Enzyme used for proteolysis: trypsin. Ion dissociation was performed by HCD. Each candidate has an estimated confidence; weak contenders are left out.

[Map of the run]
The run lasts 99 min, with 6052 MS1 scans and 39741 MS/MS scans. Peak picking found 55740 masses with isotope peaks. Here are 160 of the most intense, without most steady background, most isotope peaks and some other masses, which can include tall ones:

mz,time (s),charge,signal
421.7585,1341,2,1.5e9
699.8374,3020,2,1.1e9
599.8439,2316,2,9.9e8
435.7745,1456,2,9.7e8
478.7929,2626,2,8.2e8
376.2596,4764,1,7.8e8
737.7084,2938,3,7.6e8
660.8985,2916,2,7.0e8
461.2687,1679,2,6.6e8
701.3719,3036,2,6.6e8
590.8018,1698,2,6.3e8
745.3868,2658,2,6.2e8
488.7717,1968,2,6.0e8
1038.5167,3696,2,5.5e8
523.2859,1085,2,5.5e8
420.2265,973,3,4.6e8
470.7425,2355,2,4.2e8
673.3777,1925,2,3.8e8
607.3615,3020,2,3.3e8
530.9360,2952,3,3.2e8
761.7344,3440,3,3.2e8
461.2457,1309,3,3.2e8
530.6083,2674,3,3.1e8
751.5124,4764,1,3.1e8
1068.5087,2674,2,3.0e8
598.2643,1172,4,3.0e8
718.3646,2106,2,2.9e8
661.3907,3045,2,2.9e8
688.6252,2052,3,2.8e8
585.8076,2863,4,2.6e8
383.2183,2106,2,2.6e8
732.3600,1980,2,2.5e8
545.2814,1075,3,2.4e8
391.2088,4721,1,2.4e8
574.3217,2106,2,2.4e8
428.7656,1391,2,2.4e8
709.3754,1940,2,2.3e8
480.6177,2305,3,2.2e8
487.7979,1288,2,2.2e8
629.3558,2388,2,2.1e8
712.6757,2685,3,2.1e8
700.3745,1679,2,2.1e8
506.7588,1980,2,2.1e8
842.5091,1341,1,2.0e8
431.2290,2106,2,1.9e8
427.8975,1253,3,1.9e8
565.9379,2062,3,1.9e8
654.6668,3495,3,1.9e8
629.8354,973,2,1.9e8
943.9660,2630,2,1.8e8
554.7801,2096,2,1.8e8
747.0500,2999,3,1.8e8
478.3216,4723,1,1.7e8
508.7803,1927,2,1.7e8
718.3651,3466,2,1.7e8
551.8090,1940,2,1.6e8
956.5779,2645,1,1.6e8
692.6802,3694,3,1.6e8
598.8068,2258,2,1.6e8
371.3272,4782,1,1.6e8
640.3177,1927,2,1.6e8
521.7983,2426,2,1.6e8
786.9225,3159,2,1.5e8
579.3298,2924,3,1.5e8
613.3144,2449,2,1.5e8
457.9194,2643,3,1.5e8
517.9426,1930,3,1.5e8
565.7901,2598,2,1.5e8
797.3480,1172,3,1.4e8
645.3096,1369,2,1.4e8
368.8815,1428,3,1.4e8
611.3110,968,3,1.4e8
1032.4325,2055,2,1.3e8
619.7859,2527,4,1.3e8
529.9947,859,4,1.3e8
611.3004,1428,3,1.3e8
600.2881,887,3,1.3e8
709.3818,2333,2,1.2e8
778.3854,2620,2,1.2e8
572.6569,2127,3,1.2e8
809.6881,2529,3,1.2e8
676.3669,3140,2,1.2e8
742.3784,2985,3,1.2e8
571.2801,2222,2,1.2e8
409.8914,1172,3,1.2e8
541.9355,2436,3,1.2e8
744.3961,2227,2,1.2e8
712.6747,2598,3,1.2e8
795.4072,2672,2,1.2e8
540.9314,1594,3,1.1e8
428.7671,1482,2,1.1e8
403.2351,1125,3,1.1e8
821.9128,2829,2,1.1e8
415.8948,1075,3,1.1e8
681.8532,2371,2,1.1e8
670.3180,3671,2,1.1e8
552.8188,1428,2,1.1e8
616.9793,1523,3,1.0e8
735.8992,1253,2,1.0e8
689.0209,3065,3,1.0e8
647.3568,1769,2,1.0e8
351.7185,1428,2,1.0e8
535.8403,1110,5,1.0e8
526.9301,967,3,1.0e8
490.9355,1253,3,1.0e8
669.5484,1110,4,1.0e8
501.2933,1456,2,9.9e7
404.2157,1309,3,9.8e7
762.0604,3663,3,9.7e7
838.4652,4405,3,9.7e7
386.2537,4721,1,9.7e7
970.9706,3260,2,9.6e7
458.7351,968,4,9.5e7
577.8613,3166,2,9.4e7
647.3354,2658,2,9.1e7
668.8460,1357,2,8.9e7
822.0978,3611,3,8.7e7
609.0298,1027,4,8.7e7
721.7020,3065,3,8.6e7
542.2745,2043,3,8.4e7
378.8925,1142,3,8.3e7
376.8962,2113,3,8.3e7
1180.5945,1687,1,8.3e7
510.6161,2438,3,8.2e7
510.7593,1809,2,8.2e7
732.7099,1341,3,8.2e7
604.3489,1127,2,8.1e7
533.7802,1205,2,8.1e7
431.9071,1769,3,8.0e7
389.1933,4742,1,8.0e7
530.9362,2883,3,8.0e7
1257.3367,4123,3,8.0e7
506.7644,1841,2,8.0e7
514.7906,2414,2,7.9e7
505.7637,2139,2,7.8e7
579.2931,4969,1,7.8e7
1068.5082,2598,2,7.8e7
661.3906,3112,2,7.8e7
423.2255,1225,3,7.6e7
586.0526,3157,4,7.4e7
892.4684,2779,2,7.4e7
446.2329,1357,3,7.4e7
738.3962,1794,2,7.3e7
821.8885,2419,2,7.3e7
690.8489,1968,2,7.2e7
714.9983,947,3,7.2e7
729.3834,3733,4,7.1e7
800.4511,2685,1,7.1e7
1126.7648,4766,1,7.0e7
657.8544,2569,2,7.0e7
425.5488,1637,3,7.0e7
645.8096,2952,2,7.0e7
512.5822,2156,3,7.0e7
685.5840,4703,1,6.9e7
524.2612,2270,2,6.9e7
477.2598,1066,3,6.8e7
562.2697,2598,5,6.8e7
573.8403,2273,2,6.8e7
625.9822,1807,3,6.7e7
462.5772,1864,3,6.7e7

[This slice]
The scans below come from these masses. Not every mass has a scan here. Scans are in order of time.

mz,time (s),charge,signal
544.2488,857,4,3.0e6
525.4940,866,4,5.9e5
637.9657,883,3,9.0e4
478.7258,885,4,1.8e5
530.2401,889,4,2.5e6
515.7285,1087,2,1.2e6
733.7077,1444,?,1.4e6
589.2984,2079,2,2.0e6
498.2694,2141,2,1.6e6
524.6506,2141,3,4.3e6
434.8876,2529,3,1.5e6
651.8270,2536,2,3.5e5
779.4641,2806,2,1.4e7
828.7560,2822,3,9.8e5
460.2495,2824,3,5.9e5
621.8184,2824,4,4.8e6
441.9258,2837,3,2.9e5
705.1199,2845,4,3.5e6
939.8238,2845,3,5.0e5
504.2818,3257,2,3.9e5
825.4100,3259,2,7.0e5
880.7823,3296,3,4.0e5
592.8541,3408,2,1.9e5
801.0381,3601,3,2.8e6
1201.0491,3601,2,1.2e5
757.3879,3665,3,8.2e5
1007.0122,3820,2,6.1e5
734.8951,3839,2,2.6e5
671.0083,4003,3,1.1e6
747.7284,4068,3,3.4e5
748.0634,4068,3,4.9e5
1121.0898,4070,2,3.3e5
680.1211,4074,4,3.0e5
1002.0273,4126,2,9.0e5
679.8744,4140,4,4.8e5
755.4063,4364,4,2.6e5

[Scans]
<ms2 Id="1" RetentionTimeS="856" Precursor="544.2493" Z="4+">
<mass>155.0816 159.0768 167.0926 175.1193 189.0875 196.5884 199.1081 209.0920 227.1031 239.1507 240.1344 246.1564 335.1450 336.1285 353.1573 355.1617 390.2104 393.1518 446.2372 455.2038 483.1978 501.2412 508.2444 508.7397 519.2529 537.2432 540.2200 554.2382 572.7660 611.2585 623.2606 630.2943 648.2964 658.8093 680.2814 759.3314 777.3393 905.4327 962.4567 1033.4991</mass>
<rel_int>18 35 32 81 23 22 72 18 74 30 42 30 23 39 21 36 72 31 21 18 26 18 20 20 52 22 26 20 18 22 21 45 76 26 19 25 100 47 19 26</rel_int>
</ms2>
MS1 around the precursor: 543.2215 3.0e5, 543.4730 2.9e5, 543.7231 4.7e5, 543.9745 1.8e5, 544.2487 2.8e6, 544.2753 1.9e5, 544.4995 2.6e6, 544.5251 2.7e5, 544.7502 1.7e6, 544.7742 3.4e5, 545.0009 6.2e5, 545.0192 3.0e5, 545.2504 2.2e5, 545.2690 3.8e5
Fragment ions: {"y1": 175.1193, "y3": 390.2104, "y4": 519.2529, "y5": 648.2964, "y6": 777.3393, "y7": 905.4327, "y8": 1033.4991, "y10^2+": 658.8093, "b3": 353.1573, "y4-H2O": 501.2412, "y6-H2O": 759.3314, "y8-H2O^2+": 508.2444, "y8-NH3^2+": 508.7397, "b3-H2O": 335.1450, "b3-NH3": 336.1285, "b4-NH3": 483.1978, "b5-NH3": 554.2382, "AS internal": 159.0768, "EP-CO internal": 199.1081, "EP-H2O internal": 209.0920, "EP internal": 227.1031}
Candidate: QSHFASAEPE(cam)QKEEESQR
Confidence in the match: 0.25
Next best: QSHFASAE(cam)PEQKEEESQR 0.20; QSHFASAEPEQK(cam)EEESQR 0.20
Same sequence; the site is what is uncertain.

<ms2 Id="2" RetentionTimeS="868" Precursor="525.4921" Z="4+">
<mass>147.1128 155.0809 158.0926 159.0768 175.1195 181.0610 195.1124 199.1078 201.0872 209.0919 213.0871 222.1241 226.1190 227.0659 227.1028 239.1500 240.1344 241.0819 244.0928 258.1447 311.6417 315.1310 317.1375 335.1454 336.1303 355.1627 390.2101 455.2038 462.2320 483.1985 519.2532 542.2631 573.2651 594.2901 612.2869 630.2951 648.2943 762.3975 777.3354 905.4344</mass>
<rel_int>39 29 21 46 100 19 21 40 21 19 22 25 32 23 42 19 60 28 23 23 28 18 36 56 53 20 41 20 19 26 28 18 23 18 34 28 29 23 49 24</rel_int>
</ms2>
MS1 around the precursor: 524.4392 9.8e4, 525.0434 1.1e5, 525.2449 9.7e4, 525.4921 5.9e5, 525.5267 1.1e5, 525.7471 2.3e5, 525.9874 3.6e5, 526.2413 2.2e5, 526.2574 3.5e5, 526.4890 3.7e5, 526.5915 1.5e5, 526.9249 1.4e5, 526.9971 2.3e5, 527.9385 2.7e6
Fragment ions: {"y1": 175.1195, "y3": 390.2101, "y4": 519.2532, "y5": 648.2943, "y6": 777.3354, "y7": 905.4344, "y10^2+": 630.2951, "y1-NH3": 158.0926, "y9-NH3^2+": 573.2651, "b3-H2O": 335.1454, "b3-NH3": 336.1303, "b4-NH3": 483.1985, "b6-H2O^2+": 311.6417, "EP-CO internal": 199.1078, "AE internal": 201.0872, "EP-H2O internal": 209.0919, "EP internal": 227.1028, "KE-H2O internal": 240.1344, "KE internal": 258.1447, "PEQ internal": 355.1627}
Candidate: QSHFAS(-h2o)AEPEQKEEESQR
Confidence in the match: 0.20
Next best: QSHFASAE(-h2o)PEQKEEESQR 0.10
Same sequence; the site is what is uncertain.

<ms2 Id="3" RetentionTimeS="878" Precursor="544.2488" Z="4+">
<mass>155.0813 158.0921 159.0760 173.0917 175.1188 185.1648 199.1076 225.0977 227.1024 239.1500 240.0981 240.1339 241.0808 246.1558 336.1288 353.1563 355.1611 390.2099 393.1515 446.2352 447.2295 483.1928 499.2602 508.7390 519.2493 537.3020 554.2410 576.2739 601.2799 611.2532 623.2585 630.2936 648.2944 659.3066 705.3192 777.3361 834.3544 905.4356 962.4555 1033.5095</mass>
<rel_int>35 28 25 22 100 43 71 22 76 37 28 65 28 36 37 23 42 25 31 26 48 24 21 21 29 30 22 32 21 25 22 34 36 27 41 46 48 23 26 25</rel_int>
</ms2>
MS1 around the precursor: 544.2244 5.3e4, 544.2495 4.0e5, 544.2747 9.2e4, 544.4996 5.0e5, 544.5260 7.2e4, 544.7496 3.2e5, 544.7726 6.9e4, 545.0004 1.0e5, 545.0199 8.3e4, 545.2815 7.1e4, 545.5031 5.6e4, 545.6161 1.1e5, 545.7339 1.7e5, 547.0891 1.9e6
Fragment ions: no ion series assigned
Candidate: unidentified

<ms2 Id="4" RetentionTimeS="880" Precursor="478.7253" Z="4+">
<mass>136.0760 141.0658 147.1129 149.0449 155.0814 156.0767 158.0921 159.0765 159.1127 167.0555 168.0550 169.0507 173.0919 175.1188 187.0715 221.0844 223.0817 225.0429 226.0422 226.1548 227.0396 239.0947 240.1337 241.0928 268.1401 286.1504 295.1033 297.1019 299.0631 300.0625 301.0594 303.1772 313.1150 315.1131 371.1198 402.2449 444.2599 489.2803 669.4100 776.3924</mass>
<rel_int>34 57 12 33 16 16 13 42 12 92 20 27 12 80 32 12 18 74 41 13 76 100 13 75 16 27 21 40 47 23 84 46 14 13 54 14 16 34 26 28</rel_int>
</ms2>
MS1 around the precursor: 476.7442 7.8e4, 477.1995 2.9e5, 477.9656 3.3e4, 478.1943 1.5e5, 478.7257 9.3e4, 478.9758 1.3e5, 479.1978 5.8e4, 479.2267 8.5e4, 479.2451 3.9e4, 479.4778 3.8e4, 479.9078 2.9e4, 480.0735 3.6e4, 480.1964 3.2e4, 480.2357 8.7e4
Fragment ions: {"y1": 175.1188, "y2": 303.1772, "y3": 402.2449, "y4": 489.2803, "y7": 776.3924, "b2": 187.0715, "y1-NH3": 158.0921, "y2-NH3": 286.1504, "b4-H2O": 371.1198, "a2": 159.0765}
Candidate: GESN(deam)HASTHTLTGESVQR
Confidence in the match: 0.85
Next best: n/a

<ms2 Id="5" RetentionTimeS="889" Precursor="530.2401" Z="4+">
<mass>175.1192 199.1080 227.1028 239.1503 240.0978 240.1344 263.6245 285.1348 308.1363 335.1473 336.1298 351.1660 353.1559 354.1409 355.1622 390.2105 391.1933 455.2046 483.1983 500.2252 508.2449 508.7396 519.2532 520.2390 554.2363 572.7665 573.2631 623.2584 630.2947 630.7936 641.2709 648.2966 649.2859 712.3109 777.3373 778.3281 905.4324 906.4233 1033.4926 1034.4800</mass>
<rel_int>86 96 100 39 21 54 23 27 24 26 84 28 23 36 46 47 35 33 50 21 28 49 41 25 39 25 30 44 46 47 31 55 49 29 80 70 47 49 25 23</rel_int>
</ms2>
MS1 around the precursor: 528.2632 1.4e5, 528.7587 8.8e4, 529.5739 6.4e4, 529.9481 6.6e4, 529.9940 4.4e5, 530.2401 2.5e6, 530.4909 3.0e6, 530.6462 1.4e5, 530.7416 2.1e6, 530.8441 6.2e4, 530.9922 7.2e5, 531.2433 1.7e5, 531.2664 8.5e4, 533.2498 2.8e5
Fragment ions: {"y1": 175.1192, "y3": 390.2105, "y4": 519.2532, "y5": 648.2966, "y6": 777.3373, "y7": 905.4324, "y8": 1034.4800, "y10^2+": 630.7936, "b3": 353.1559, "b4": 500.2252, "y8-H2O^2+": 508.7396, "y9-H2O^2+": 573.2631, "b3-H2O": 335.1473, "b3-NH3": 336.1298, "b4-NH3": 483.1983, "b5-NH3": 554.2363, "b6-NH3": 641.2709, "b7-NH3": 712.3109, "EP-CO internal": 199.1080, "EP internal": 227.1028, "HF internal": 285.1348}
Candidate: QSHFASAEPEQ(deam)KEEESQR
Confidence in the match: 0.65
Next best: Q(deam)SHFASAEPEQKEEESQR 0.15; QSHFASAEPEQKEEESQR picked at isotope +1 0.05

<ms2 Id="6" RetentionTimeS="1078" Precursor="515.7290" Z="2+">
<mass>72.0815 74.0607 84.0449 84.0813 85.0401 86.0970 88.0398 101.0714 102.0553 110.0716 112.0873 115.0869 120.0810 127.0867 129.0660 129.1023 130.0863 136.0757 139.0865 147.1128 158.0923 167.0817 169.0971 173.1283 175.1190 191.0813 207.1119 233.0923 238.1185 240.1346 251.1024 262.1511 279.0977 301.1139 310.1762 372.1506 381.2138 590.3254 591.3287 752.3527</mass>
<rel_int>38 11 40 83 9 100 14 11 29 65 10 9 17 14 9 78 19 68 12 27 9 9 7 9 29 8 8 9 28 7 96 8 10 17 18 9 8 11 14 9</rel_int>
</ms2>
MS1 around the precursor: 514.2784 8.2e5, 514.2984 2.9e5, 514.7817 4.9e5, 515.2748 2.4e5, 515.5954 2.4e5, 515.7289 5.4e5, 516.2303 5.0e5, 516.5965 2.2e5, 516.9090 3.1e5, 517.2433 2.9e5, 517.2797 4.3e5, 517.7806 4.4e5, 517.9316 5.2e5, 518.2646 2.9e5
Fragment ions: {"y1": 147.1128, "y2": 310.1762, "y3": 381.2138, "y7": 752.3527, "b2": 279.0977, "y1-H2O": 129.1023, "y1-NH3": 130.0863, "a1": 88.0398, "a2": 251.1024, "AND internal": 301.1139, "ANDA internal": 372.1506, "immonium K-NH3": 84.0813, "immonium Y": 136.0757}
Candidate: DYANDAAYK
Confidence in the match: 0.99
Next best: n/a

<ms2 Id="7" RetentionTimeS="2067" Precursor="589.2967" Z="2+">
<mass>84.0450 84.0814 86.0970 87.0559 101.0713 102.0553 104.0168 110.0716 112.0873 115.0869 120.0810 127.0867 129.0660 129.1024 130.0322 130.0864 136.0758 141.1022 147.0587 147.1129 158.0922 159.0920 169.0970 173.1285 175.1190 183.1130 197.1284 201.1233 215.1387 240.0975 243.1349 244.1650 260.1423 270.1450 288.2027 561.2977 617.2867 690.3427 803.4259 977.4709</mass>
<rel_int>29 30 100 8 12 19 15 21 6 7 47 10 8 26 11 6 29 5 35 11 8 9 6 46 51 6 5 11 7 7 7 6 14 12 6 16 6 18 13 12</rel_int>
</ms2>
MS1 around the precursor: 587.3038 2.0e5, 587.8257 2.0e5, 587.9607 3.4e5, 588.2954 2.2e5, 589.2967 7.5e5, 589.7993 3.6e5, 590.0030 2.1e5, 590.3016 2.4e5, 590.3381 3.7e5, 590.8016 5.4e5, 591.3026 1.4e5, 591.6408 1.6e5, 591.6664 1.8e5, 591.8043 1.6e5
Fragment ions: {"y1": 175.1190, "y5": 561.2977, "y6": 690.3427, "y7": 803.4259, "y8": 977.4709, "b2": 201.1233, "y1-NH3": 158.0922, "b2-H2O": 183.1130, "a2": 173.1285, "TL-H2O internal": 197.1284, "TL internal": 215.1387, "LE internal": 243.1349, "immonium E-H2O": 84.0450, "immonium L/I": 86.0970, "immonium E": 102.0553, "immonium R-NH3": 112.0873}
Candidate: SLC(pam)LEGTLDR
Confidence in the match: 0.90
Next best: n/a

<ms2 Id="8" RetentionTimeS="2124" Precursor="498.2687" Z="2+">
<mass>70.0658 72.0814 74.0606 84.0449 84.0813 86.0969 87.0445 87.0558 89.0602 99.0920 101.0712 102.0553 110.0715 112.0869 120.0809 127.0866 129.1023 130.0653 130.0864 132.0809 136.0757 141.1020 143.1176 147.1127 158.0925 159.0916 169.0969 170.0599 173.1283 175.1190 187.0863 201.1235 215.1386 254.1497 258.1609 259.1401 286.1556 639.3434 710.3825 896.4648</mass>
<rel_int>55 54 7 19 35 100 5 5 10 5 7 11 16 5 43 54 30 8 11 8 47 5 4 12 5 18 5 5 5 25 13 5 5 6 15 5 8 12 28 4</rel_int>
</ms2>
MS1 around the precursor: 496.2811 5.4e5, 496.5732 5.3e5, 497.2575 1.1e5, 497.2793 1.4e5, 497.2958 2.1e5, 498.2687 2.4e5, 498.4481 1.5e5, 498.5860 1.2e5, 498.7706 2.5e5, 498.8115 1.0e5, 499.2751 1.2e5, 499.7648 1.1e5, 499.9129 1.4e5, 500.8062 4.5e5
Fragment ions: {"y1": 175.1190, "y5": 639.3434, "y6": 710.3825, "y7": 896.4648, "b2": 286.1556, "y1-NH3": 158.0925, "y2-NH3": 259.1401, "a2": 258.1609, "SL-CO internal": 173.1283, "SL internal": 201.1235, "immonium V": 72.0814, "immonium T": 74.0606, "immonium L/I": 86.0969, "immonium R-NH3": 112.0869, "immonium Y": 136.0757, "immonium W": 159.0916}
Candidate: VWASLYTR
Confidence in the match: 0.99
Next best: n/a

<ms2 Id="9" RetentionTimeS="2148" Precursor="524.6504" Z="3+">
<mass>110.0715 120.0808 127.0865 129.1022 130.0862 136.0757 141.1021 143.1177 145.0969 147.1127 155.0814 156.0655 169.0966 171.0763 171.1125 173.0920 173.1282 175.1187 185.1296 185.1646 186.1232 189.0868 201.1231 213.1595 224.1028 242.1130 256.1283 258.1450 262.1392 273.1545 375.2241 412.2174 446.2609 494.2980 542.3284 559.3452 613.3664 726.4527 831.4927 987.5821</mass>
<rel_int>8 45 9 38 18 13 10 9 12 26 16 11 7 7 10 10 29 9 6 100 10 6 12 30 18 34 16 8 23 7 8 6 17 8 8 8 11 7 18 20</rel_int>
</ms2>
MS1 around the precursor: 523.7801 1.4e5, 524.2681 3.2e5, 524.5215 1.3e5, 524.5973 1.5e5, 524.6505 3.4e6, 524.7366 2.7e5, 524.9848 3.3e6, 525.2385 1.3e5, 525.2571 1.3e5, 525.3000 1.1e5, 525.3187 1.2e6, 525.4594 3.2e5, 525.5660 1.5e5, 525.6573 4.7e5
Fragment ions: {"y1": 147.1127, "y2": 262.1392, "y3": 375.2241, "y4": 446.2609, "y5": 559.3452, "y7": 831.4927, "y9": 987.5821, "y9^2+": 494.2980, "b2": 213.1595, "y1-H2O": 129.1022, "y1-NH3": 130.0862, "y6-H2O": 726.4527, "a2": 185.1646, "VA-CO internal": 143.1177, "AT-CO internal": 145.0969, "AT-H2O internal": 155.0814, "TS-H2O internal": 171.0763, "VA internal": 171.1125, "AT internal": 173.0920, "SL-CO internal": 173.1282, "IA internal": 185.1296, "TS internal": 189.0868, "SL internal": 201.1231, "SLG internal": 258.1450, "SK(cam) internal": 273.1545}
Candidate: IVATSLGVSK(cam)IAIDK
Confidence in the match: 0.75
Next best: n/a

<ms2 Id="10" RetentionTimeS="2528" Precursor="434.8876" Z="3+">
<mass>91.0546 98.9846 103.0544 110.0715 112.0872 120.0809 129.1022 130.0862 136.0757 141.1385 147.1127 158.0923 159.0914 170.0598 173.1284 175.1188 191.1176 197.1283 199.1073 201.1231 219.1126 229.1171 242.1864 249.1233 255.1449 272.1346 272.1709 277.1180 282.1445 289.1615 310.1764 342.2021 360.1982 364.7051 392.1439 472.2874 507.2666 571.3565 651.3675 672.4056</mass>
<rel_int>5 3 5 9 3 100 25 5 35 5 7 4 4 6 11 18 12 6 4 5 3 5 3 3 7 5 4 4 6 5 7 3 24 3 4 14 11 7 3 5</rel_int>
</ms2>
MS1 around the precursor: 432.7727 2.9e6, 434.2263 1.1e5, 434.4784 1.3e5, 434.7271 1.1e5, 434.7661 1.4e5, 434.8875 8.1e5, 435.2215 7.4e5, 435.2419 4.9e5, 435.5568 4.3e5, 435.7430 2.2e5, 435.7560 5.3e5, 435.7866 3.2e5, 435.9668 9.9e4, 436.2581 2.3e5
Fragment ions: {"y1": 175.1188, "y2": 289.1615, "y3": 360.1982, "y4": 507.2666, "b2": 242.1864, "y1-NH3": 158.0923, "y2-NH3": 272.1346, "FA-CO internal": 191.1176, "FA internal": 219.1126, "FE-CO internal": 249.1233, "FE internal": 277.1180, "FED internal": 392.1439, "immonium R-NH3": 112.0872, "immonium F": 120.0809, "immonium Y": 136.0757}
Candidate: LKFEDYFANR
Confidence in the match: 0.99
Next best: n/a

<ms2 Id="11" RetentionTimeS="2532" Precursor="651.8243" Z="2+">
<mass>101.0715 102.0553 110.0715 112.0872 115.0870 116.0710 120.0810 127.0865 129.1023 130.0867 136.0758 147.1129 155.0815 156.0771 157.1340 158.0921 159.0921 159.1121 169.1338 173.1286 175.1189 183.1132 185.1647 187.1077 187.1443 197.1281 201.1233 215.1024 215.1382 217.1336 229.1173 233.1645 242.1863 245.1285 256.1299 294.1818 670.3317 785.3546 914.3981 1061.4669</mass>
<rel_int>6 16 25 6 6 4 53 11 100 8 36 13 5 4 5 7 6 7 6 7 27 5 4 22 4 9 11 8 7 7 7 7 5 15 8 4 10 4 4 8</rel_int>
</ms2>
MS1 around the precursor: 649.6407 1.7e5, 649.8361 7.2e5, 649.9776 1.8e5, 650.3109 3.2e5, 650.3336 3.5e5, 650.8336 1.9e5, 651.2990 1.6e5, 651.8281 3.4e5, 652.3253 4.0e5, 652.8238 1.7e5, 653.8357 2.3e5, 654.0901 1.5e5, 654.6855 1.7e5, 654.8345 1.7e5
Fragment ions: {"y1": 175.1189, "y5": 670.3317, "y6": 785.3546, "y7": 914.3981, "y8": 1061.4669, "b2": 242.1863, "y1-NH3": 158.0921, "immonium E": 102.0553, "immonium R-NH3": 112.0872, "immonium F": 120.0810, "immonium Y": 136.0758}
Candidate: LKFEDYFANR
Confidence in the match: 0.90
Next best: n/a

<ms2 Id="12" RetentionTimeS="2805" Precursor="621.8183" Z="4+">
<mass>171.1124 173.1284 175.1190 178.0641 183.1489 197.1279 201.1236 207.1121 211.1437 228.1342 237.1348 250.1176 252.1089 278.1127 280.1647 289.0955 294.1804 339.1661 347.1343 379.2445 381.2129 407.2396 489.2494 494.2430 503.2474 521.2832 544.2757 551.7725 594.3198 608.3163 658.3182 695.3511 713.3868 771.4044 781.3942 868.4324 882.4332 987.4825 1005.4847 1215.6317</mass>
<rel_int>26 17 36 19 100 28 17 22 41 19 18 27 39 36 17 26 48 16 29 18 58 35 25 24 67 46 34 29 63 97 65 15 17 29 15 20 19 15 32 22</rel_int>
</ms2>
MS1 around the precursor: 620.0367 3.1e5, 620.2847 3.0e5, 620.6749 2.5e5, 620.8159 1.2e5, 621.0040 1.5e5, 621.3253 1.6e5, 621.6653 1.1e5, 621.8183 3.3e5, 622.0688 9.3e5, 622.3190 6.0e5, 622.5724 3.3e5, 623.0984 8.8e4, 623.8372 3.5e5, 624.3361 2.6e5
Fragment ions: {"y2": 294.1804, "y3": 381.2129, "y4": 544.2757, "y5": 658.3182, "y6": 771.4044, "b2": 171.1124, "b4": 407.2396, "b5": 521.2832, "b7": 781.3942, "b8": 868.4324, "b9": 1005.4847, "b9^2+": 503.2474, "b10^2+": 551.7725, "b11": 1215.6317, "b11^2+": 608.3163, "b13^2+": 713.3868, "y7-NH3": 882.4332, "b9-H2O": 987.4825, "b9-H2O^2+": 494.2430, "a4": 379.2445, "PL-CO internal": 183.1489, "PL internal": 211.1437, "IN internal": 228.1342, "VH internal": 237.1348, "NY-CO internal": 250.1176, "HN internal": 252.1089, "NY internal": 278.1127, "C(cam)Q internal": 289.0955, "PYSHPL internal": 695.3511}
Candidate: VAVHNPYSHPLPIC(cam)QINYSFK
Confidence in the match: 0.99
Next best: n/a

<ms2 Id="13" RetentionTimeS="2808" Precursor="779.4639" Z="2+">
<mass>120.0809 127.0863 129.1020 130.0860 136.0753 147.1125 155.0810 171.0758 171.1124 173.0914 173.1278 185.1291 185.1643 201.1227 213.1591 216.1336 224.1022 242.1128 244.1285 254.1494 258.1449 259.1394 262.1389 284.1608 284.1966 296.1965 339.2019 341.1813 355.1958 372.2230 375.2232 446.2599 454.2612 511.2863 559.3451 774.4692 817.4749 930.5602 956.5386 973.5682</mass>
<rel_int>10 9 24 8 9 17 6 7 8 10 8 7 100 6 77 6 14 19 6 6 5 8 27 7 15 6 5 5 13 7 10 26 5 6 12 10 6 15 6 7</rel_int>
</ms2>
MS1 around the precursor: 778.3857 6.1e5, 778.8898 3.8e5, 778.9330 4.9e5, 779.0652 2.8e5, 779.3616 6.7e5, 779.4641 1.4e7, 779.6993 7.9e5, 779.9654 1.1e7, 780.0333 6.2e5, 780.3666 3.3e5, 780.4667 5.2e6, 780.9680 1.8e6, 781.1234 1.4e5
Fragment ions: {"y1": 147.1125, "y2": 262.1389, "y3": 375.2232, "y4": 446.2599, "y5": 559.3451, "y7": 817.4749, "y9": 973.5682, "b2": 213.1591, "b3": 284.1966, "y1-H2O": 129.1020, "y1-NH3": 130.0860, "y2-H2O": 244.1285, "y9-NH3": 956.5386, "b5-H2O": 454.2612, "a2": 185.1643, "AT-H2O internal": 155.0810, "VA internal": 171.1124, "AT internal": 173.0914, "SL-CO internal": 173.1278, "IA internal": 185.1291, "SL internal": 201.1227, "SLG internal": 258.1449, "SK(carb) internal": 259.1394, "SK(carb)I internal": 372.2230}
Candidate: IVATSLGVSK(carb)IAIDK
Confidence in the match: 0.80
Next best: n/a

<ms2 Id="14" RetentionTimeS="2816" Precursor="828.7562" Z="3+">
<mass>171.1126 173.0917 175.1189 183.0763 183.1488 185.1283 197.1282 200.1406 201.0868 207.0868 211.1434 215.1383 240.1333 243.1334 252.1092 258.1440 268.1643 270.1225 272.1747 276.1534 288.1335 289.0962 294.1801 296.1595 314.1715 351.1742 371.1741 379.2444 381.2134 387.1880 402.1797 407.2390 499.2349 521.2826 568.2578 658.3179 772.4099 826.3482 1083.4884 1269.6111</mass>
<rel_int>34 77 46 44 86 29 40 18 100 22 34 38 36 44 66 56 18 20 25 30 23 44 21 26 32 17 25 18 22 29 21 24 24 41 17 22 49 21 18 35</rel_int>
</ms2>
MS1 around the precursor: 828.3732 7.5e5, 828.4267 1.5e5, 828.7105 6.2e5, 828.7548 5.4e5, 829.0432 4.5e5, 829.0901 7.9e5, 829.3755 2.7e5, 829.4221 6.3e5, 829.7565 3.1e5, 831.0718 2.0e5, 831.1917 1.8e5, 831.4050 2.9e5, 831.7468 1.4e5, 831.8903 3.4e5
Same neutral mass as scan 12, in a different charge state and at about the same time. Recurring here: that scan's b2, b4, b5, y2, y3 and y5.
Fragment ions: {"y2": 294.1801, "y3": 381.2134, "y5": 658.3179, "b2": 171.1126, "b4": 407.2390, "b5": 521.2826, "a4": 379.2444}
Candidate: VAVHNPYSHPLPIC(cam)QINYSFK
Confidence in the match: 0.90
Next best: n/a

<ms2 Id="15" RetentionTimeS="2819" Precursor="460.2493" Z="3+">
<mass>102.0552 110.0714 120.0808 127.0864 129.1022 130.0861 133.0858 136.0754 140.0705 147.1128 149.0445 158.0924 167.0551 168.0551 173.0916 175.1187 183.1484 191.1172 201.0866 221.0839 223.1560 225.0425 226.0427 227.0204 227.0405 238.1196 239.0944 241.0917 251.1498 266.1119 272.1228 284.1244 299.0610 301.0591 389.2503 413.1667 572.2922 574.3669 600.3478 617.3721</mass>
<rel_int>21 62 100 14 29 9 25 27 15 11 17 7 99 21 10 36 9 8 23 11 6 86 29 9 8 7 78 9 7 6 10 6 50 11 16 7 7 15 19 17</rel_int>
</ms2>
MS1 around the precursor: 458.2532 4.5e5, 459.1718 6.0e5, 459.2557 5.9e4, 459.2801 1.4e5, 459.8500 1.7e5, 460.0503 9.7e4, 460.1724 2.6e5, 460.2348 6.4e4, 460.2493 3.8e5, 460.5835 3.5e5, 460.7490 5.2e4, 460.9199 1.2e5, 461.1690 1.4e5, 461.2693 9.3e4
Fragment ions: {"y1": 175.1187, "y3": 389.2503, "y5": 617.3721, "y1-NH3": 158.0924, "y5-NH3": 600.3478, "b3-H2O": 284.1244, "b4-H2O": 413.1667, "a1": 102.0552, "AEA internal": 272.1228, "immonium F": 120.0808}
Candidate: ETAEAFLGK(carb)TIR
Confidence in the match: 0.40
Next best: n/a

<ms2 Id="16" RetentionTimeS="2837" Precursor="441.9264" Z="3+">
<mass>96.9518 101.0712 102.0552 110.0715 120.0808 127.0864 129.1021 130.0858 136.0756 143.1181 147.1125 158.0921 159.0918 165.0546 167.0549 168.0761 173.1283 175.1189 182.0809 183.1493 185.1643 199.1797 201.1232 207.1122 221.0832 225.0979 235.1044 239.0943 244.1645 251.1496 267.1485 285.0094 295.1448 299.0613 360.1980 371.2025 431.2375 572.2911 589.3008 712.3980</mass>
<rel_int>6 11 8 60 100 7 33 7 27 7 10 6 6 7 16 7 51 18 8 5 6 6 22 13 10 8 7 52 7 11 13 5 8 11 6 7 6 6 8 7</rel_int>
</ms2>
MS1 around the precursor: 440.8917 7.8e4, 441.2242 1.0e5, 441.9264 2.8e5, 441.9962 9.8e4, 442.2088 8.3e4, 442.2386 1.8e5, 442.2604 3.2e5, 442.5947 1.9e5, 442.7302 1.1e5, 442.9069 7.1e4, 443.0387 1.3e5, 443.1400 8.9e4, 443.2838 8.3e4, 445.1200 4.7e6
Fragment ions: {"y1": 147.1125, "y3": 371.2025, "y6": 712.3980, "y1-H2O": 129.1021, "y1-NH3": 130.0858, "b2-H2O": 168.0761, "a1": 101.0712, "a2": 158.0921, "immonium H": 110.0715}
Candidate: QGIISLDILHSK
Confidence in the match: 0.90
Next best: n/a

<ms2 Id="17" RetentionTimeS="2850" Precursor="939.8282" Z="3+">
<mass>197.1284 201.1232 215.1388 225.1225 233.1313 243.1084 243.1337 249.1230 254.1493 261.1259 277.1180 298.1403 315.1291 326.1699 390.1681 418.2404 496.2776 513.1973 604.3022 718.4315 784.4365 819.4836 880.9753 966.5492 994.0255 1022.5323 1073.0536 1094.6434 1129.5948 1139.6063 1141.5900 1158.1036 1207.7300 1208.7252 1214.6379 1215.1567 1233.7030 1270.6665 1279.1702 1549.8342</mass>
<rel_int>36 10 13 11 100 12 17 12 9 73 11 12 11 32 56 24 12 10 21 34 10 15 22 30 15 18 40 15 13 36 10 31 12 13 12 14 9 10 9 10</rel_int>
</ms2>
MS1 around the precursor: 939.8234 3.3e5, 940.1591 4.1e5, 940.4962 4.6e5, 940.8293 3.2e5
Fragment ions: {"y4": 418.2404, "y6": 604.3022, "y11": 1139.6063, "y17^2+": 880.9753, "y19^2+": 994.0255, "y20^2+": 1022.5323, "y21^2+": 1073.0536, "y22^2+": 1129.5948, "y23^2+": 1158.1036, "y24^2+": 1214.6379, "y25^2+": 1279.1702, "b2": 261.1259, "b3": 390.1681, "y15-NH3": 1549.8342, "y25-NH3^2+": 1270.6665, "b2-CH4SO": 197.1284, "b3-CH4SO": 326.1699, "b5-CH4SO": 496.2776, "a2": 233.1313, "LS internal": 201.1232, "IT internal": 215.1388, "IE-H2O internal": 225.1225, "IE internal": 243.1337}
Candidate: M(ox)IELGITGPEGHALSRPPVLEGEATAR
Confidence in the match: 0.90
Next best: n/a

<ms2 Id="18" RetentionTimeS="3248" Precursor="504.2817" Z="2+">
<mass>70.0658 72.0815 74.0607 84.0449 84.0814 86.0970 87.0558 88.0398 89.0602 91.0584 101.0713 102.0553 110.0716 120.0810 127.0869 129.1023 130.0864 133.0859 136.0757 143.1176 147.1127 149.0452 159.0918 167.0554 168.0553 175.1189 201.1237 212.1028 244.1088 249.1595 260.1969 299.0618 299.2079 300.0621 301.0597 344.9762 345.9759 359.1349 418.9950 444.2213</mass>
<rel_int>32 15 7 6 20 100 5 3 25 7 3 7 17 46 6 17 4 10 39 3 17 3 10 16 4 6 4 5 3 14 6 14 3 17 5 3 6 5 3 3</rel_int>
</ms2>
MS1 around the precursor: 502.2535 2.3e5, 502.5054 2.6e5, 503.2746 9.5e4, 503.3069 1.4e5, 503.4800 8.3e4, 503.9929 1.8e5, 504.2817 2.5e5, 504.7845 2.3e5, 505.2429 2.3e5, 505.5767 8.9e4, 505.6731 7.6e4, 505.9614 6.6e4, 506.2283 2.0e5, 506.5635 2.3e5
Fragment ions: {"y1": 147.1127, "y2": 260.1969, "y1-H2O": 129.1023, "y1-NH3": 130.0864, "a2": 249.1595, "DGW internal": 359.1349, "immonium K-NH3": 84.0814, "immonium L/I": 86.0970, "immonium D": 88.0398, "immonium Y": 136.0757, "immonium W": 159.0918}
Candidate: IYLDGWLK
Confidence in the match: 0.80
Next best: IYIDGWLK 0.05
These differ only by I and L, which have the same mass.

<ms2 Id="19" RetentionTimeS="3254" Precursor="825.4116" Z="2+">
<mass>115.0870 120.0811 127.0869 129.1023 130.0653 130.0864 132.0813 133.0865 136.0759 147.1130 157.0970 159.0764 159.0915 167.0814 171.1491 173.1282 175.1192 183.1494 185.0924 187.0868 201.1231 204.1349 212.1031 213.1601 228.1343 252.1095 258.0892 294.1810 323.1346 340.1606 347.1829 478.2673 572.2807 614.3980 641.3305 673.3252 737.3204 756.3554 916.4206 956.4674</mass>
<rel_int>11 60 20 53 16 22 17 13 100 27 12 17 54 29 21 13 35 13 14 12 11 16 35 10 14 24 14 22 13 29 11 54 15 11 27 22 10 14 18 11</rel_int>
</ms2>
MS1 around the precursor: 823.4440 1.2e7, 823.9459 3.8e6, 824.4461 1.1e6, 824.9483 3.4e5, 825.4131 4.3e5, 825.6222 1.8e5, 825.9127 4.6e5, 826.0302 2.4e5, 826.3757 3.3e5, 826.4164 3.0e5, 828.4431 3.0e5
Fragment ions: {"y1": 147.1130, "y2": 204.1349, "b2": 252.1095, "y1-H2O": 129.1023, "y1-NH3": 130.0864, "b3-H2O": 347.1829, "immonium F": 120.0811}
Candidate: HNLEFINVFTDDGK picked at isotope +1
Confidence in the match: 0.35
Next best: n/a

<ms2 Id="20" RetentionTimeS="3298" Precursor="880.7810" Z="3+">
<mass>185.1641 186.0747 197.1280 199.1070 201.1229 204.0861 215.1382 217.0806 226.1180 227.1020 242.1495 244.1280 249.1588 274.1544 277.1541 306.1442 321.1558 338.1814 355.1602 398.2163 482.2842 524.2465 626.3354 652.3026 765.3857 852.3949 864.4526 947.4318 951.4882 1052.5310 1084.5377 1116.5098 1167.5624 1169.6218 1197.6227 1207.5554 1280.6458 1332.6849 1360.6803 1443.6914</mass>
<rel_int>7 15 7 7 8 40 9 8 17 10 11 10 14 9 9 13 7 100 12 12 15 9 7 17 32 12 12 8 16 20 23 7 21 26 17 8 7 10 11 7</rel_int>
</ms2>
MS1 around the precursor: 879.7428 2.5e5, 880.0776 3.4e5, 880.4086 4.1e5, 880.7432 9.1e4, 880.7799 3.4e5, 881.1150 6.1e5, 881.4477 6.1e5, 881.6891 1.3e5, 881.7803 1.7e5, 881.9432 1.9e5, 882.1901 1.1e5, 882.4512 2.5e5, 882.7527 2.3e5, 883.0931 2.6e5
Fragment ions: {"y2": 338.1814, "y4": 524.2465, "y5": 652.3026, "y6": 765.3857, "y7": 864.4526, "y8": 951.4882, "y9": 1052.5310, "y10": 1167.5624, "y11": 1280.6458, "y12": 1443.6914, "b3": 244.1280, "b12": 1084.5377, "b13": 1197.6227, "b14": 1360.6803, "y2-NH3": 321.1558, "b3-H2O": 226.1180, "a13": 1169.6218, "a14": 1332.6849, "PT internal": 199.1070, "SI internal": 201.1229, "DT internal": 217.0806, "LQ internal": 242.1495, "IY-CO internal": 249.1588, "IY internal": 277.1541}
Candidate: VGSISDRPTGGGIYLDTSVLQADYR
Confidence in the match: 0.99
Next best: n/a

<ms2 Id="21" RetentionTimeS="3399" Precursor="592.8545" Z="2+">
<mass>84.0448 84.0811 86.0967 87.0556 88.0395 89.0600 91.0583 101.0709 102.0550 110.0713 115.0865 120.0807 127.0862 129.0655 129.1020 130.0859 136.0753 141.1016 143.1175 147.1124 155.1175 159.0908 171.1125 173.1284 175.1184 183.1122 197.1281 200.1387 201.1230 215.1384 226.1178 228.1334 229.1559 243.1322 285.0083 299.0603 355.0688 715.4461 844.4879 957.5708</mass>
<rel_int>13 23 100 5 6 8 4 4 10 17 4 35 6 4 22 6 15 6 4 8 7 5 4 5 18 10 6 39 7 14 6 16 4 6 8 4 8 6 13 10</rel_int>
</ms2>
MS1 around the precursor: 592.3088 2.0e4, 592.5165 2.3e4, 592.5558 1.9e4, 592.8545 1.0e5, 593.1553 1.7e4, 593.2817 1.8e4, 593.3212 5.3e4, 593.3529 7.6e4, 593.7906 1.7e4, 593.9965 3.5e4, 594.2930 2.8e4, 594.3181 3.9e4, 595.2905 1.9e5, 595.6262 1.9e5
Fragment ions: {"y1": 175.1184, "y6": 715.4461, "y7": 844.4879, "y8": 957.5708, "b2": 228.1334, "a1": 87.0556, "a2": 200.1387, "TV-CO internal": 173.1284, "TV-H2O internal": 183.1122, "LT-H2O internal": 197.1281, "TV internal": 201.1230, "LT internal": 215.1384, "IE internal": 243.1322, "immonium E-H2O": 84.0448, "immonium L/I": 86.0967, "immonium E": 102.0550}
Candidate: NLIENLTVLR
Confidence in the match: 0.90
Next best: n/a

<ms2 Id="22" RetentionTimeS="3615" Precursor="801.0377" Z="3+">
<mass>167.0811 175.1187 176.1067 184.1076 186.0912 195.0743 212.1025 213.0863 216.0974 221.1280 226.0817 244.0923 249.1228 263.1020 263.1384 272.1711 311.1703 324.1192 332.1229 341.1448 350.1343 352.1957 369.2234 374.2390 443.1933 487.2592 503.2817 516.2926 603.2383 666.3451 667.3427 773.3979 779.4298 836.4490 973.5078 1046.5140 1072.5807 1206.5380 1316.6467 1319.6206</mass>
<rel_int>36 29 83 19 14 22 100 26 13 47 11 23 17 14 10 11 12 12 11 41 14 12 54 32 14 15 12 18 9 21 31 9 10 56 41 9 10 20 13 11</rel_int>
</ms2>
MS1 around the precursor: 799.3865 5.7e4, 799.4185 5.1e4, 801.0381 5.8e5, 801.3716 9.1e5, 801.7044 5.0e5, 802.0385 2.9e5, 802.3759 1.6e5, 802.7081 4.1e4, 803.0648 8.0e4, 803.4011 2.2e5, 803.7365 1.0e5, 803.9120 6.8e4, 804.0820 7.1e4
Fragment ions: {"y4": 374.2390, "y5": 503.2817, "y6": 666.3451, "y7": 779.4298, "y8": 836.4490, "y9": 973.5078, "y9^2+": 487.2592, "y10": 1072.5807, "y12": 1316.6467, "b2": 249.1228, "b4-NH3": 443.1933, "a2": 221.1280, "EGG-H2O internal": 226.0817, "EGG internal": 244.0923, "FDS-H2O internal": 332.1229, "PNE internal": 341.1448, "FDS internal": 350.1343, "PNEFD internal": 603.2383}
Candidate: FTPNEFDSFDEVHGLYEGGIK
Confidence in the match: 0.90
Next best: n/a

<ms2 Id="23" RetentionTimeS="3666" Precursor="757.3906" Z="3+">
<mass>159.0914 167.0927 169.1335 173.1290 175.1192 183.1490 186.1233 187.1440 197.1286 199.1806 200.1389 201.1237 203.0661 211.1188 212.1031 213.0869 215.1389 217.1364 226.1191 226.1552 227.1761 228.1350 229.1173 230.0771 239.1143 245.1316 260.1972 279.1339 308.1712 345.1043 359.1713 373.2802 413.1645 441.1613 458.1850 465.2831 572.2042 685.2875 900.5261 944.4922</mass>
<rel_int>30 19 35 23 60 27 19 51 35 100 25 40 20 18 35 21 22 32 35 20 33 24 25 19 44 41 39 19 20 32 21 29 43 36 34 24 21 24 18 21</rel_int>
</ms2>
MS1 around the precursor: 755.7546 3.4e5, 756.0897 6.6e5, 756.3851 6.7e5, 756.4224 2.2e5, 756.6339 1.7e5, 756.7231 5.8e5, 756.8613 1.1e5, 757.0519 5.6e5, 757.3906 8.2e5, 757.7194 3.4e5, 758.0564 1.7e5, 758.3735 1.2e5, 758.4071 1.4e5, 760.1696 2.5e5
Fragment ions: no ion series assigned
Candidate: no confident match

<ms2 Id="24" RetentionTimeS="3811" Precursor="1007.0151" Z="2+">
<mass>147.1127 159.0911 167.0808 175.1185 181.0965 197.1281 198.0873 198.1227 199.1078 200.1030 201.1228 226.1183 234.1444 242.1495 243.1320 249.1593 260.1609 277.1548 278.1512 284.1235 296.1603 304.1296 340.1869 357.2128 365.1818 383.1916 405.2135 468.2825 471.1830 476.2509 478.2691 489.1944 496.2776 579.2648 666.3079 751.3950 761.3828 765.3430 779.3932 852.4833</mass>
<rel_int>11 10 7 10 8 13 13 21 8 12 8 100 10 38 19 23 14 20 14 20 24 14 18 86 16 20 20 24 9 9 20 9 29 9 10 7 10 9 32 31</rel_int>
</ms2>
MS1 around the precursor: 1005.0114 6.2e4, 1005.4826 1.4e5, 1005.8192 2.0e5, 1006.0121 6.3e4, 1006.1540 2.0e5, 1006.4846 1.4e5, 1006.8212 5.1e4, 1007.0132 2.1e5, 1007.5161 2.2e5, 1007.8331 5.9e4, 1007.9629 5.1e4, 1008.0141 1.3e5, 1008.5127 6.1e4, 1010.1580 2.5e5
Fragment ions: {"y2": 260.1609, "y3": 357.2128, "y8": 852.4833, "b2": 277.1548, "b3": 405.2135, "b4": 476.2509, "b7": 765.3430, "y2-H2O": 242.1495, "y2-NH3": 243.1320, "y3-NH3": 340.1869, "a2": 249.1593, "PPT-H2O internal": 278.1512, "PAD internal": 284.1235, "PPT internal": 296.1603, "PPTS internal": 383.1916, "PPTSL internal": 496.2776}
Candidate: YLQASSDIPADPPTSLPQI
Confidence in the match: 0.90
Next best: n/a

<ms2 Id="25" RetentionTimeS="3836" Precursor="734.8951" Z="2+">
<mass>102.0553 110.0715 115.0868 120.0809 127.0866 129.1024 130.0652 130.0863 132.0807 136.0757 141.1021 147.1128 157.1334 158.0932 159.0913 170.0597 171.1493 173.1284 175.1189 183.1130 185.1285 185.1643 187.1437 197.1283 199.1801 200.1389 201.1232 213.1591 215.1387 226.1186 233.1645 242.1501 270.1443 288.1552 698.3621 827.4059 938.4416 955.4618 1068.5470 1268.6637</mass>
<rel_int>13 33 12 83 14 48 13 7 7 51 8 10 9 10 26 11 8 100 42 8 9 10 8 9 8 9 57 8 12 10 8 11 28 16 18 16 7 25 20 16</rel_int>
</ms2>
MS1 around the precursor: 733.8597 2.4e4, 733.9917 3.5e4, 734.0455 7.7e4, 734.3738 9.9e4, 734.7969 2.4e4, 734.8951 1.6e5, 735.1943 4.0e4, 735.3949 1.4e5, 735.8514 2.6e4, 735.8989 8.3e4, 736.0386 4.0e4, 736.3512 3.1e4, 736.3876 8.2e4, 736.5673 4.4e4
Fragment ions: {"y1": 175.1189, "y5": 698.3621, "y6": 827.4059, "y7": 955.4618, "y8": 1068.5470, "y10": 1268.6637, "b2": 201.1232, "b3": 288.1552, "y1-NH3": 158.0932, "y7-NH3": 938.4416, "b2-H2O": 183.1130, "b3-H2O": 270.1443, "a2": 173.1284, "LQ internal": 242.1501, "immonium E": 102.0553, "immonium F": 120.0809, "immonium Y": 136.0757}
Candidate: TVSLLQEYFNVR
Confidence in the match: 0.99
Next best: n/a

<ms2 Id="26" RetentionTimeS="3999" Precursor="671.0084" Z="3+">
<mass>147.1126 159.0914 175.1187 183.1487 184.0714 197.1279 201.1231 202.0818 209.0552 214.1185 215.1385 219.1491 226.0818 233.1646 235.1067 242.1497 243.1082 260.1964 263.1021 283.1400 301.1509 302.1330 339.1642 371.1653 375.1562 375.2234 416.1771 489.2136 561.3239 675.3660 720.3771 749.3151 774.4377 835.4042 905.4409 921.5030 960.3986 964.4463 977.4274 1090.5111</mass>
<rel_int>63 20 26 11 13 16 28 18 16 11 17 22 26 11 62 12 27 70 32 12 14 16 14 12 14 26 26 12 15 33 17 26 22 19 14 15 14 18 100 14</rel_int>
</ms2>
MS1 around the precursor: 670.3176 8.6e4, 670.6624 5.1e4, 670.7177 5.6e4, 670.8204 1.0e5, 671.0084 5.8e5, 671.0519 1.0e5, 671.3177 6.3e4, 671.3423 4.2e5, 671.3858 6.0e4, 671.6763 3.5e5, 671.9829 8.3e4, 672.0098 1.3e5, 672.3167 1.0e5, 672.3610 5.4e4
Fragment ions: {"y1": 147.1126, "y2": 260.1964, "y3": 375.2234, "y5": 561.3239, "y6": 675.3660, "y7": 774.4377, "y8": 921.5030, "b2": 243.1082, "b3": 371.1653, "b6": 749.3151, "b8": 977.4274, "b9": 1090.5111, "b2-NH3": 226.0818, "b8-NH3": 960.3986, "NS-H2O internal": 184.0714, "NS internal": 202.0818, "VN internal": 214.1185, "QL internal": 242.1497, "VNS-H2O internal": 283.1400, "VNS internal": 301.1509, "SVD internal": 302.1330, "NSVD internal": 416.1771}
Candidate: NQQLQDLDLFVNSVDLK + a sodium ion in place of a proton (+21.982 Da) (site open)
Confidence in the match: 0.45
Next best: NQQLQDLDIFVNSVDIK plus a sodium ion in place of a proton (+21.982 Da), site not determined 0.45
These differ only by I and L, which have the same mass.

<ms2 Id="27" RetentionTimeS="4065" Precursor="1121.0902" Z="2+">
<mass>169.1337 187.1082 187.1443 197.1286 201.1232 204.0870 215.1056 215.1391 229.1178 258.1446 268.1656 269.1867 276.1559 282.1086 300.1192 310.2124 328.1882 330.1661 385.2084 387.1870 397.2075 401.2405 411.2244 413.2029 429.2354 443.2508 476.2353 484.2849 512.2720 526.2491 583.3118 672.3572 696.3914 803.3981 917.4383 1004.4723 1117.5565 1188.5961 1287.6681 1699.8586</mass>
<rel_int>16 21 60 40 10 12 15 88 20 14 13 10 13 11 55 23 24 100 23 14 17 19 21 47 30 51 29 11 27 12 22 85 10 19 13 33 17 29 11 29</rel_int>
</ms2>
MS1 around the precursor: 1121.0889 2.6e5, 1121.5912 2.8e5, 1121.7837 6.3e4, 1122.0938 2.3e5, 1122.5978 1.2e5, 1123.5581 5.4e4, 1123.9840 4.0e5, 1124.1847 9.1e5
Fragment ions: {"y2": 276.1559, "y4": 476.2353, "y6": 672.3572, "y7": 803.3981, "y8": 917.4383, "y9": 1004.4723, "y10": 1117.5565, "y11": 1188.5961, "y12": 1287.6681, "y16": 1699.8586, "b2": 215.1391, "b4": 443.2508, "y2-H2O": 258.1446, "y3-H2O": 387.1870, "b2-H2O": 197.1286, "b3-H2O": 310.2124, "a2": 187.1443, "LS internal": 201.1232, "LD internal": 229.1178, "PVA internal": 268.1656, "PSD-H2O internal": 282.1086, "PSD internal": 300.1192, "LDV internal": 328.1882, "TLD internal": 330.1661, "PVAE internal": 397.2075, "PSDL internal": 413.2029, "TLDV internal": 429.2354, "PSDLV internal": 512.2720, "PVAEE internal": 526.2491, "PSDLVA internal": 583.3118}
Candidate: ITLDVPSDLVALSNMPVAEEK
Confidence in the match: 0.99
Next best: n/a

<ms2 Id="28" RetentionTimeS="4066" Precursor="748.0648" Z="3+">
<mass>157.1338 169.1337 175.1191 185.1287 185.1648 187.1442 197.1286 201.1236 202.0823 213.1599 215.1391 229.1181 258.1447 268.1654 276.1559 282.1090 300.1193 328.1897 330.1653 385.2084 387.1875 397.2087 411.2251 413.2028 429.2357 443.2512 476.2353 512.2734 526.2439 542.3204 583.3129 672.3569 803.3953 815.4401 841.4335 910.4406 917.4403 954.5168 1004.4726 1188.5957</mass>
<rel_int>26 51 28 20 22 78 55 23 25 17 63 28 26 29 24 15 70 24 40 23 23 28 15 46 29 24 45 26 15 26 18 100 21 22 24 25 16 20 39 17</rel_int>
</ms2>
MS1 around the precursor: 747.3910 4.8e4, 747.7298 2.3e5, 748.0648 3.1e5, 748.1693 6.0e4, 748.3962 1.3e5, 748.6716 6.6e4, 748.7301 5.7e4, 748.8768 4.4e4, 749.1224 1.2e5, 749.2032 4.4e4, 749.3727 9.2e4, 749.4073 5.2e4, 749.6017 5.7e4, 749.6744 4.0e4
Fragment ions: {"y2": 276.1559, "y4": 476.2353, "y6": 672.3569, "y7": 803.3953, "y8": 917.4403, "y9": 1004.4726, "y11": 1188.5957, "b2": 215.1391, "b4": 443.2512, "b5": 542.3204, "b8": 841.4335, "b9": 954.5168, "y2-H2O": 258.1447, "y3-H2O": 387.1875, "b2-H2O": 197.1286, "a2": 187.1442, "AL-CO internal": 157.1338, "AL internal": 185.1287, "LV-CO internal": 185.1648, "LS internal": 201.1236, "SN internal": 202.0823, "LV internal": 213.1599, "LD internal": 229.1181, "PVA internal": 268.1654, "PSD-H2O internal": 282.1090, "PSD internal": 300.1193, "LDV internal": 328.1897, "TLD internal": 330.1653, "PVAE internal": 397.2087, "PSDL internal": 413.2028, "TLDV internal": 429.2357, "PSDLV internal": 512.2734, "PSDLVA internal": 583.3129}
Candidate: ITLDVPSDLVALSNMPVAEEK picked at isotope +1
Confidence in the match: 0.99
Next best: n/a

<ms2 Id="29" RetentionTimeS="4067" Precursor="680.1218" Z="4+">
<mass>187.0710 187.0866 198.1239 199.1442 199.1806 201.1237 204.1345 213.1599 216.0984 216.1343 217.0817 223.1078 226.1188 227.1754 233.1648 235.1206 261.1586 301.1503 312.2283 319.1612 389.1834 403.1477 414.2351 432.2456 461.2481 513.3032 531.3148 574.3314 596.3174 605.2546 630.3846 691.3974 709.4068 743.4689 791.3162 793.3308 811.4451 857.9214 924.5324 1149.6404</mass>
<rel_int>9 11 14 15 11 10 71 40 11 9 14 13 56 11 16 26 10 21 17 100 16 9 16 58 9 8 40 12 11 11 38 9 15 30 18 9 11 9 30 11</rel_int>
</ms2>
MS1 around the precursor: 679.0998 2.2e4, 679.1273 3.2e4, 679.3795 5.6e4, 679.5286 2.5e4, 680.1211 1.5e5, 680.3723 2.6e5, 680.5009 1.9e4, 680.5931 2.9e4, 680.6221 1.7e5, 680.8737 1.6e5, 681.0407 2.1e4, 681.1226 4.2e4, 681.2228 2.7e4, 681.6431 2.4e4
Fragment ions: {"y2": 204.1345, "y3": 319.1612, "y4": 432.2456, "y5": 531.3148, "y6": 630.3846, "y7": 743.4689, "b2": 216.1343, "b7": 811.4451, "b8": 924.5324, "b10": 1149.6404, "b15^2+": 857.9214, "y3-H2O": 301.1503, "y4-H2O": 414.2351, "b2-H2O": 198.1239, "DA internal": 187.0710, "VV internal": 199.1442, "IL-CO internal": 199.1806, "LV internal": 213.1599, "TD internal": 217.0817, "PQ internal": 226.1188, "IL internal": 227.1754, "LF-CO internal": 233.1648, "PH internal": 235.1206, "LF internal": 261.1586, "LVV internal": 312.2283, "PQY internal": 389.1834, "TDAD internal": 403.1477, "PHTLF internal": 596.3174, "PQYTD internal": 605.2546, "PHTLFL internal": 709.4068}
Candidate: SKPHTLFLPQYTDADFILVVLN(deam)GK
Confidence in the match: 0.90
Next best: n/a

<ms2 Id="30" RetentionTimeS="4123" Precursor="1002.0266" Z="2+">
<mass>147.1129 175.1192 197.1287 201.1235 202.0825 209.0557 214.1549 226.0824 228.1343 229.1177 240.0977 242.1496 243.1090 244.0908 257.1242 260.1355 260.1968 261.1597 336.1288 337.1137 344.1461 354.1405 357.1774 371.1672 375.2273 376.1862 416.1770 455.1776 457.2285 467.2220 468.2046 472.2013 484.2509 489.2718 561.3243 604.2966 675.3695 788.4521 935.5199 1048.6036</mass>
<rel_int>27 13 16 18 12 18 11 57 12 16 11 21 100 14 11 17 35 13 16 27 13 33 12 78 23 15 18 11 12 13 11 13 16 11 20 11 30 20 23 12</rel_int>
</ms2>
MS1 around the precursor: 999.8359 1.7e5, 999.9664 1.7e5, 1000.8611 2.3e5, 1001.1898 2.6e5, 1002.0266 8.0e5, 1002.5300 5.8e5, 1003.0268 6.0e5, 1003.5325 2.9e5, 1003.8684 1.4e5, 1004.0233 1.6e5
Fragment ions: no ion series assigned
Candidate: unassigned

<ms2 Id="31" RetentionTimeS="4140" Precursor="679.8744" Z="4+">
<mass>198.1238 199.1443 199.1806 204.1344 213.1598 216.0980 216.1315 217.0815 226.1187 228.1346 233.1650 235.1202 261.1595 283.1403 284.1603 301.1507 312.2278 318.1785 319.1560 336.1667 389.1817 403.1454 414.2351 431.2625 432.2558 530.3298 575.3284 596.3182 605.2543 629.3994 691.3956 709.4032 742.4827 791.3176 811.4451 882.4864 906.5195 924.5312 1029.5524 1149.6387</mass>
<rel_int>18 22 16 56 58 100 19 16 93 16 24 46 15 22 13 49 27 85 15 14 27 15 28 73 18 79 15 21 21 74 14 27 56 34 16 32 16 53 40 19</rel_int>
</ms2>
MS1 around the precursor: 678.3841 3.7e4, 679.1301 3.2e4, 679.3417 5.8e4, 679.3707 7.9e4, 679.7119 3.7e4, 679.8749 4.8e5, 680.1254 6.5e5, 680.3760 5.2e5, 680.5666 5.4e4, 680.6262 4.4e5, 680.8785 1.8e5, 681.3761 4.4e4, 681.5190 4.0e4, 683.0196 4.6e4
Compared with scan 29, the neutral mass is about 0.99 Da lighter. Shared peaks include scan 29's b2, b7, b8, b10 and y2. Moved by the same mass: that scan's y3 to 318.1785, y4 to 431.2625, y5 to 530.3298, y6 to 629.3994, y7 to 742.4827.
Fragment ions: {"y2": 204.1344, "y3": 318.1785, "y4": 431.2625, "y5": 530.3298, "y6": 629.3994, "y7": 742.4827, "b2": 216.1315, "b7": 811.4451, "b8": 924.5312, "b10": 1149.6387, "b10^2+": 575.3284, "y3-NH3": 301.1507, "y4-NH3": 414.2351, "b2-H2O": 198.1238, "b8-H2O": 906.5195, "VV internal": 199.1443, "LV internal": 213.1598, "TD internal": 217.0815, "PQ internal": 226.1187, "LN internal": 228.1346, "LF-CO internal": 233.1650, "PH internal": 235.1202, "LF internal": 261.1595, "LVV internal": 312.2278, "PHT internal": 336.1667, "PQY internal": 389.1817, "TDAD internal": 403.1454, "PHTLF internal": 596.3182, "PQYTD internal": 605.2543, "PHTLFL internal": 709.4032}
Candidate: SKPHTLFLPQYTDADFILVVLNGK
Confidence in the match: 0.90
Next best: n/a

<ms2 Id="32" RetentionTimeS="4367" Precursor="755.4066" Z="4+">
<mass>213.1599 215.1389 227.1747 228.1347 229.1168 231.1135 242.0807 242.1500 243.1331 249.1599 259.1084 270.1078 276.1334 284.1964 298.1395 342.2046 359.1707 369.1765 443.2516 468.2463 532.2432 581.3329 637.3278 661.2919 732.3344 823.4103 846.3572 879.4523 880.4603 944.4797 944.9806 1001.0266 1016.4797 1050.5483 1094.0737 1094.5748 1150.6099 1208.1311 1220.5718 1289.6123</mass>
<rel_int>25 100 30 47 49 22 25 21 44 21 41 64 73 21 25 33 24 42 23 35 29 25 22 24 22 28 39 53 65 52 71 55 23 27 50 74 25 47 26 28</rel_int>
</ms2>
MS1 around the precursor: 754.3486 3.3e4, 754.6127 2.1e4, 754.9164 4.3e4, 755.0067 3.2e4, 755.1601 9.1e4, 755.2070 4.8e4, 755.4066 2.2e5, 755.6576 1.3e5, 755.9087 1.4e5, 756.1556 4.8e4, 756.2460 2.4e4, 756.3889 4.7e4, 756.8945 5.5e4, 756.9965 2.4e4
Fragment ions: {"y5": 637.3278, "y7": 879.4523, "y11": 1289.6123, "y14^2+": 823.4103, "y16^2+": 944.4797, "y17^2+": 1001.0266, "y18^2+": 1050.5483, "y19^2+": 1094.0737, "y20^2+": 1150.6099, "y21^2+": 1208.1311, "b2": 276.1334, "b2-NH3": 259.1084, "b3-H2O": 359.1707, "TLID internal": 443.2516, "y7 isotope": 880.4603, "y16^2+ isotope": 944.9806, "y19^2+ isotope": 1094.5748}
Candidate: FQTLIDLSVIEILSRHASDELYLGER picked at isotope +1
Confidence in the match: 0.85
Next best: n/a

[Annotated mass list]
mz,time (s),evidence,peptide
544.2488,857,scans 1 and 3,QSHFASAEPE(cam)QKEEESQR (only a guess)
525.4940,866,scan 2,QSHFAS(-h2o)AEPEQKEEESQR (only a guess)
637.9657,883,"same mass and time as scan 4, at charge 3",GESN(deam)HASTHTLTGESVQR
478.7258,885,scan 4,GESN(deam)HASTHTLTGESVQR
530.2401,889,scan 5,QSHFASAEPEQ(deam)KEEESQR (modification uncertain)
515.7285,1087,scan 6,DYANDAAYK
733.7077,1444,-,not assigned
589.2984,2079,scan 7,SLC(pam)LEGTLDR
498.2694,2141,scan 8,VWASLYTR
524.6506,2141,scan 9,IVATSLGVSK(cam)IAIDK (uncertain)
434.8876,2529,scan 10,LKFEDYFANR
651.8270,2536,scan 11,LKFEDYFANR
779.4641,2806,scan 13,IVATSLGVSK(carb)IAIDK (uncertain)
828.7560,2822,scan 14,VAVHNPYSHPLPIC(cam)QINYSFK
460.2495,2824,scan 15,ETAEAFLGK(carb)TIR (only a guess)
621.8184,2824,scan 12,VAVHNPYSHPLPIC(cam)QINYSFK
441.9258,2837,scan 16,QGIISLDILHSK
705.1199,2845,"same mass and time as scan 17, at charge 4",M(ox)IELGITGPEGHALSRPPVLEGEATAR
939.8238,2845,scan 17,M(ox)IELGITGPEGHALSRPPVLEGEATAR
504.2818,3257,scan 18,IYLDGWLK (I or L uncertain)
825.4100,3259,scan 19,HNLEFINVFTDDGK picked at isotope +1 (only a guess)
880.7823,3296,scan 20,VGSISDRPTGGGIYLDTSVLQADYR
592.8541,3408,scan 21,NLIENLTVLR
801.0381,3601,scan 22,FTPNEFDSFDEVHGLYEGGIK
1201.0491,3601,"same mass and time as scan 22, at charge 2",FTPNEFDSFDEVHGLYEGGIK
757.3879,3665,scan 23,not assigned
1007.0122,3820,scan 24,YLQASSDIPADPPTSLPQI
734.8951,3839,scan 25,TVSLLQEYFNVR
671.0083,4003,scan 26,"NQQLQDLDLFVNSVDLK and a sodium ion in place of a proton (+21.982 Da), position not fixed by the fragments (I or L uncertain)"
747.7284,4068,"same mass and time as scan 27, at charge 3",ITLDVPSDLVALSNMPVAEEK
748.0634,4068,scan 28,ITLDVPSDLVALSNMPVAEEK picked at isotope +1
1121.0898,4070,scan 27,ITLDVPSDLVALSNMPVAEEK
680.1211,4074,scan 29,SKPHTLFLPQYTDADFILVVLN(deam)GK
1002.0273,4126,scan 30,not assigned
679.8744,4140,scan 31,SKPHTLFLPQYTDADFILVVLNGK
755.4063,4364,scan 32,FQTLIDLSVIEILSRHASDELYLGER picked at isotope +1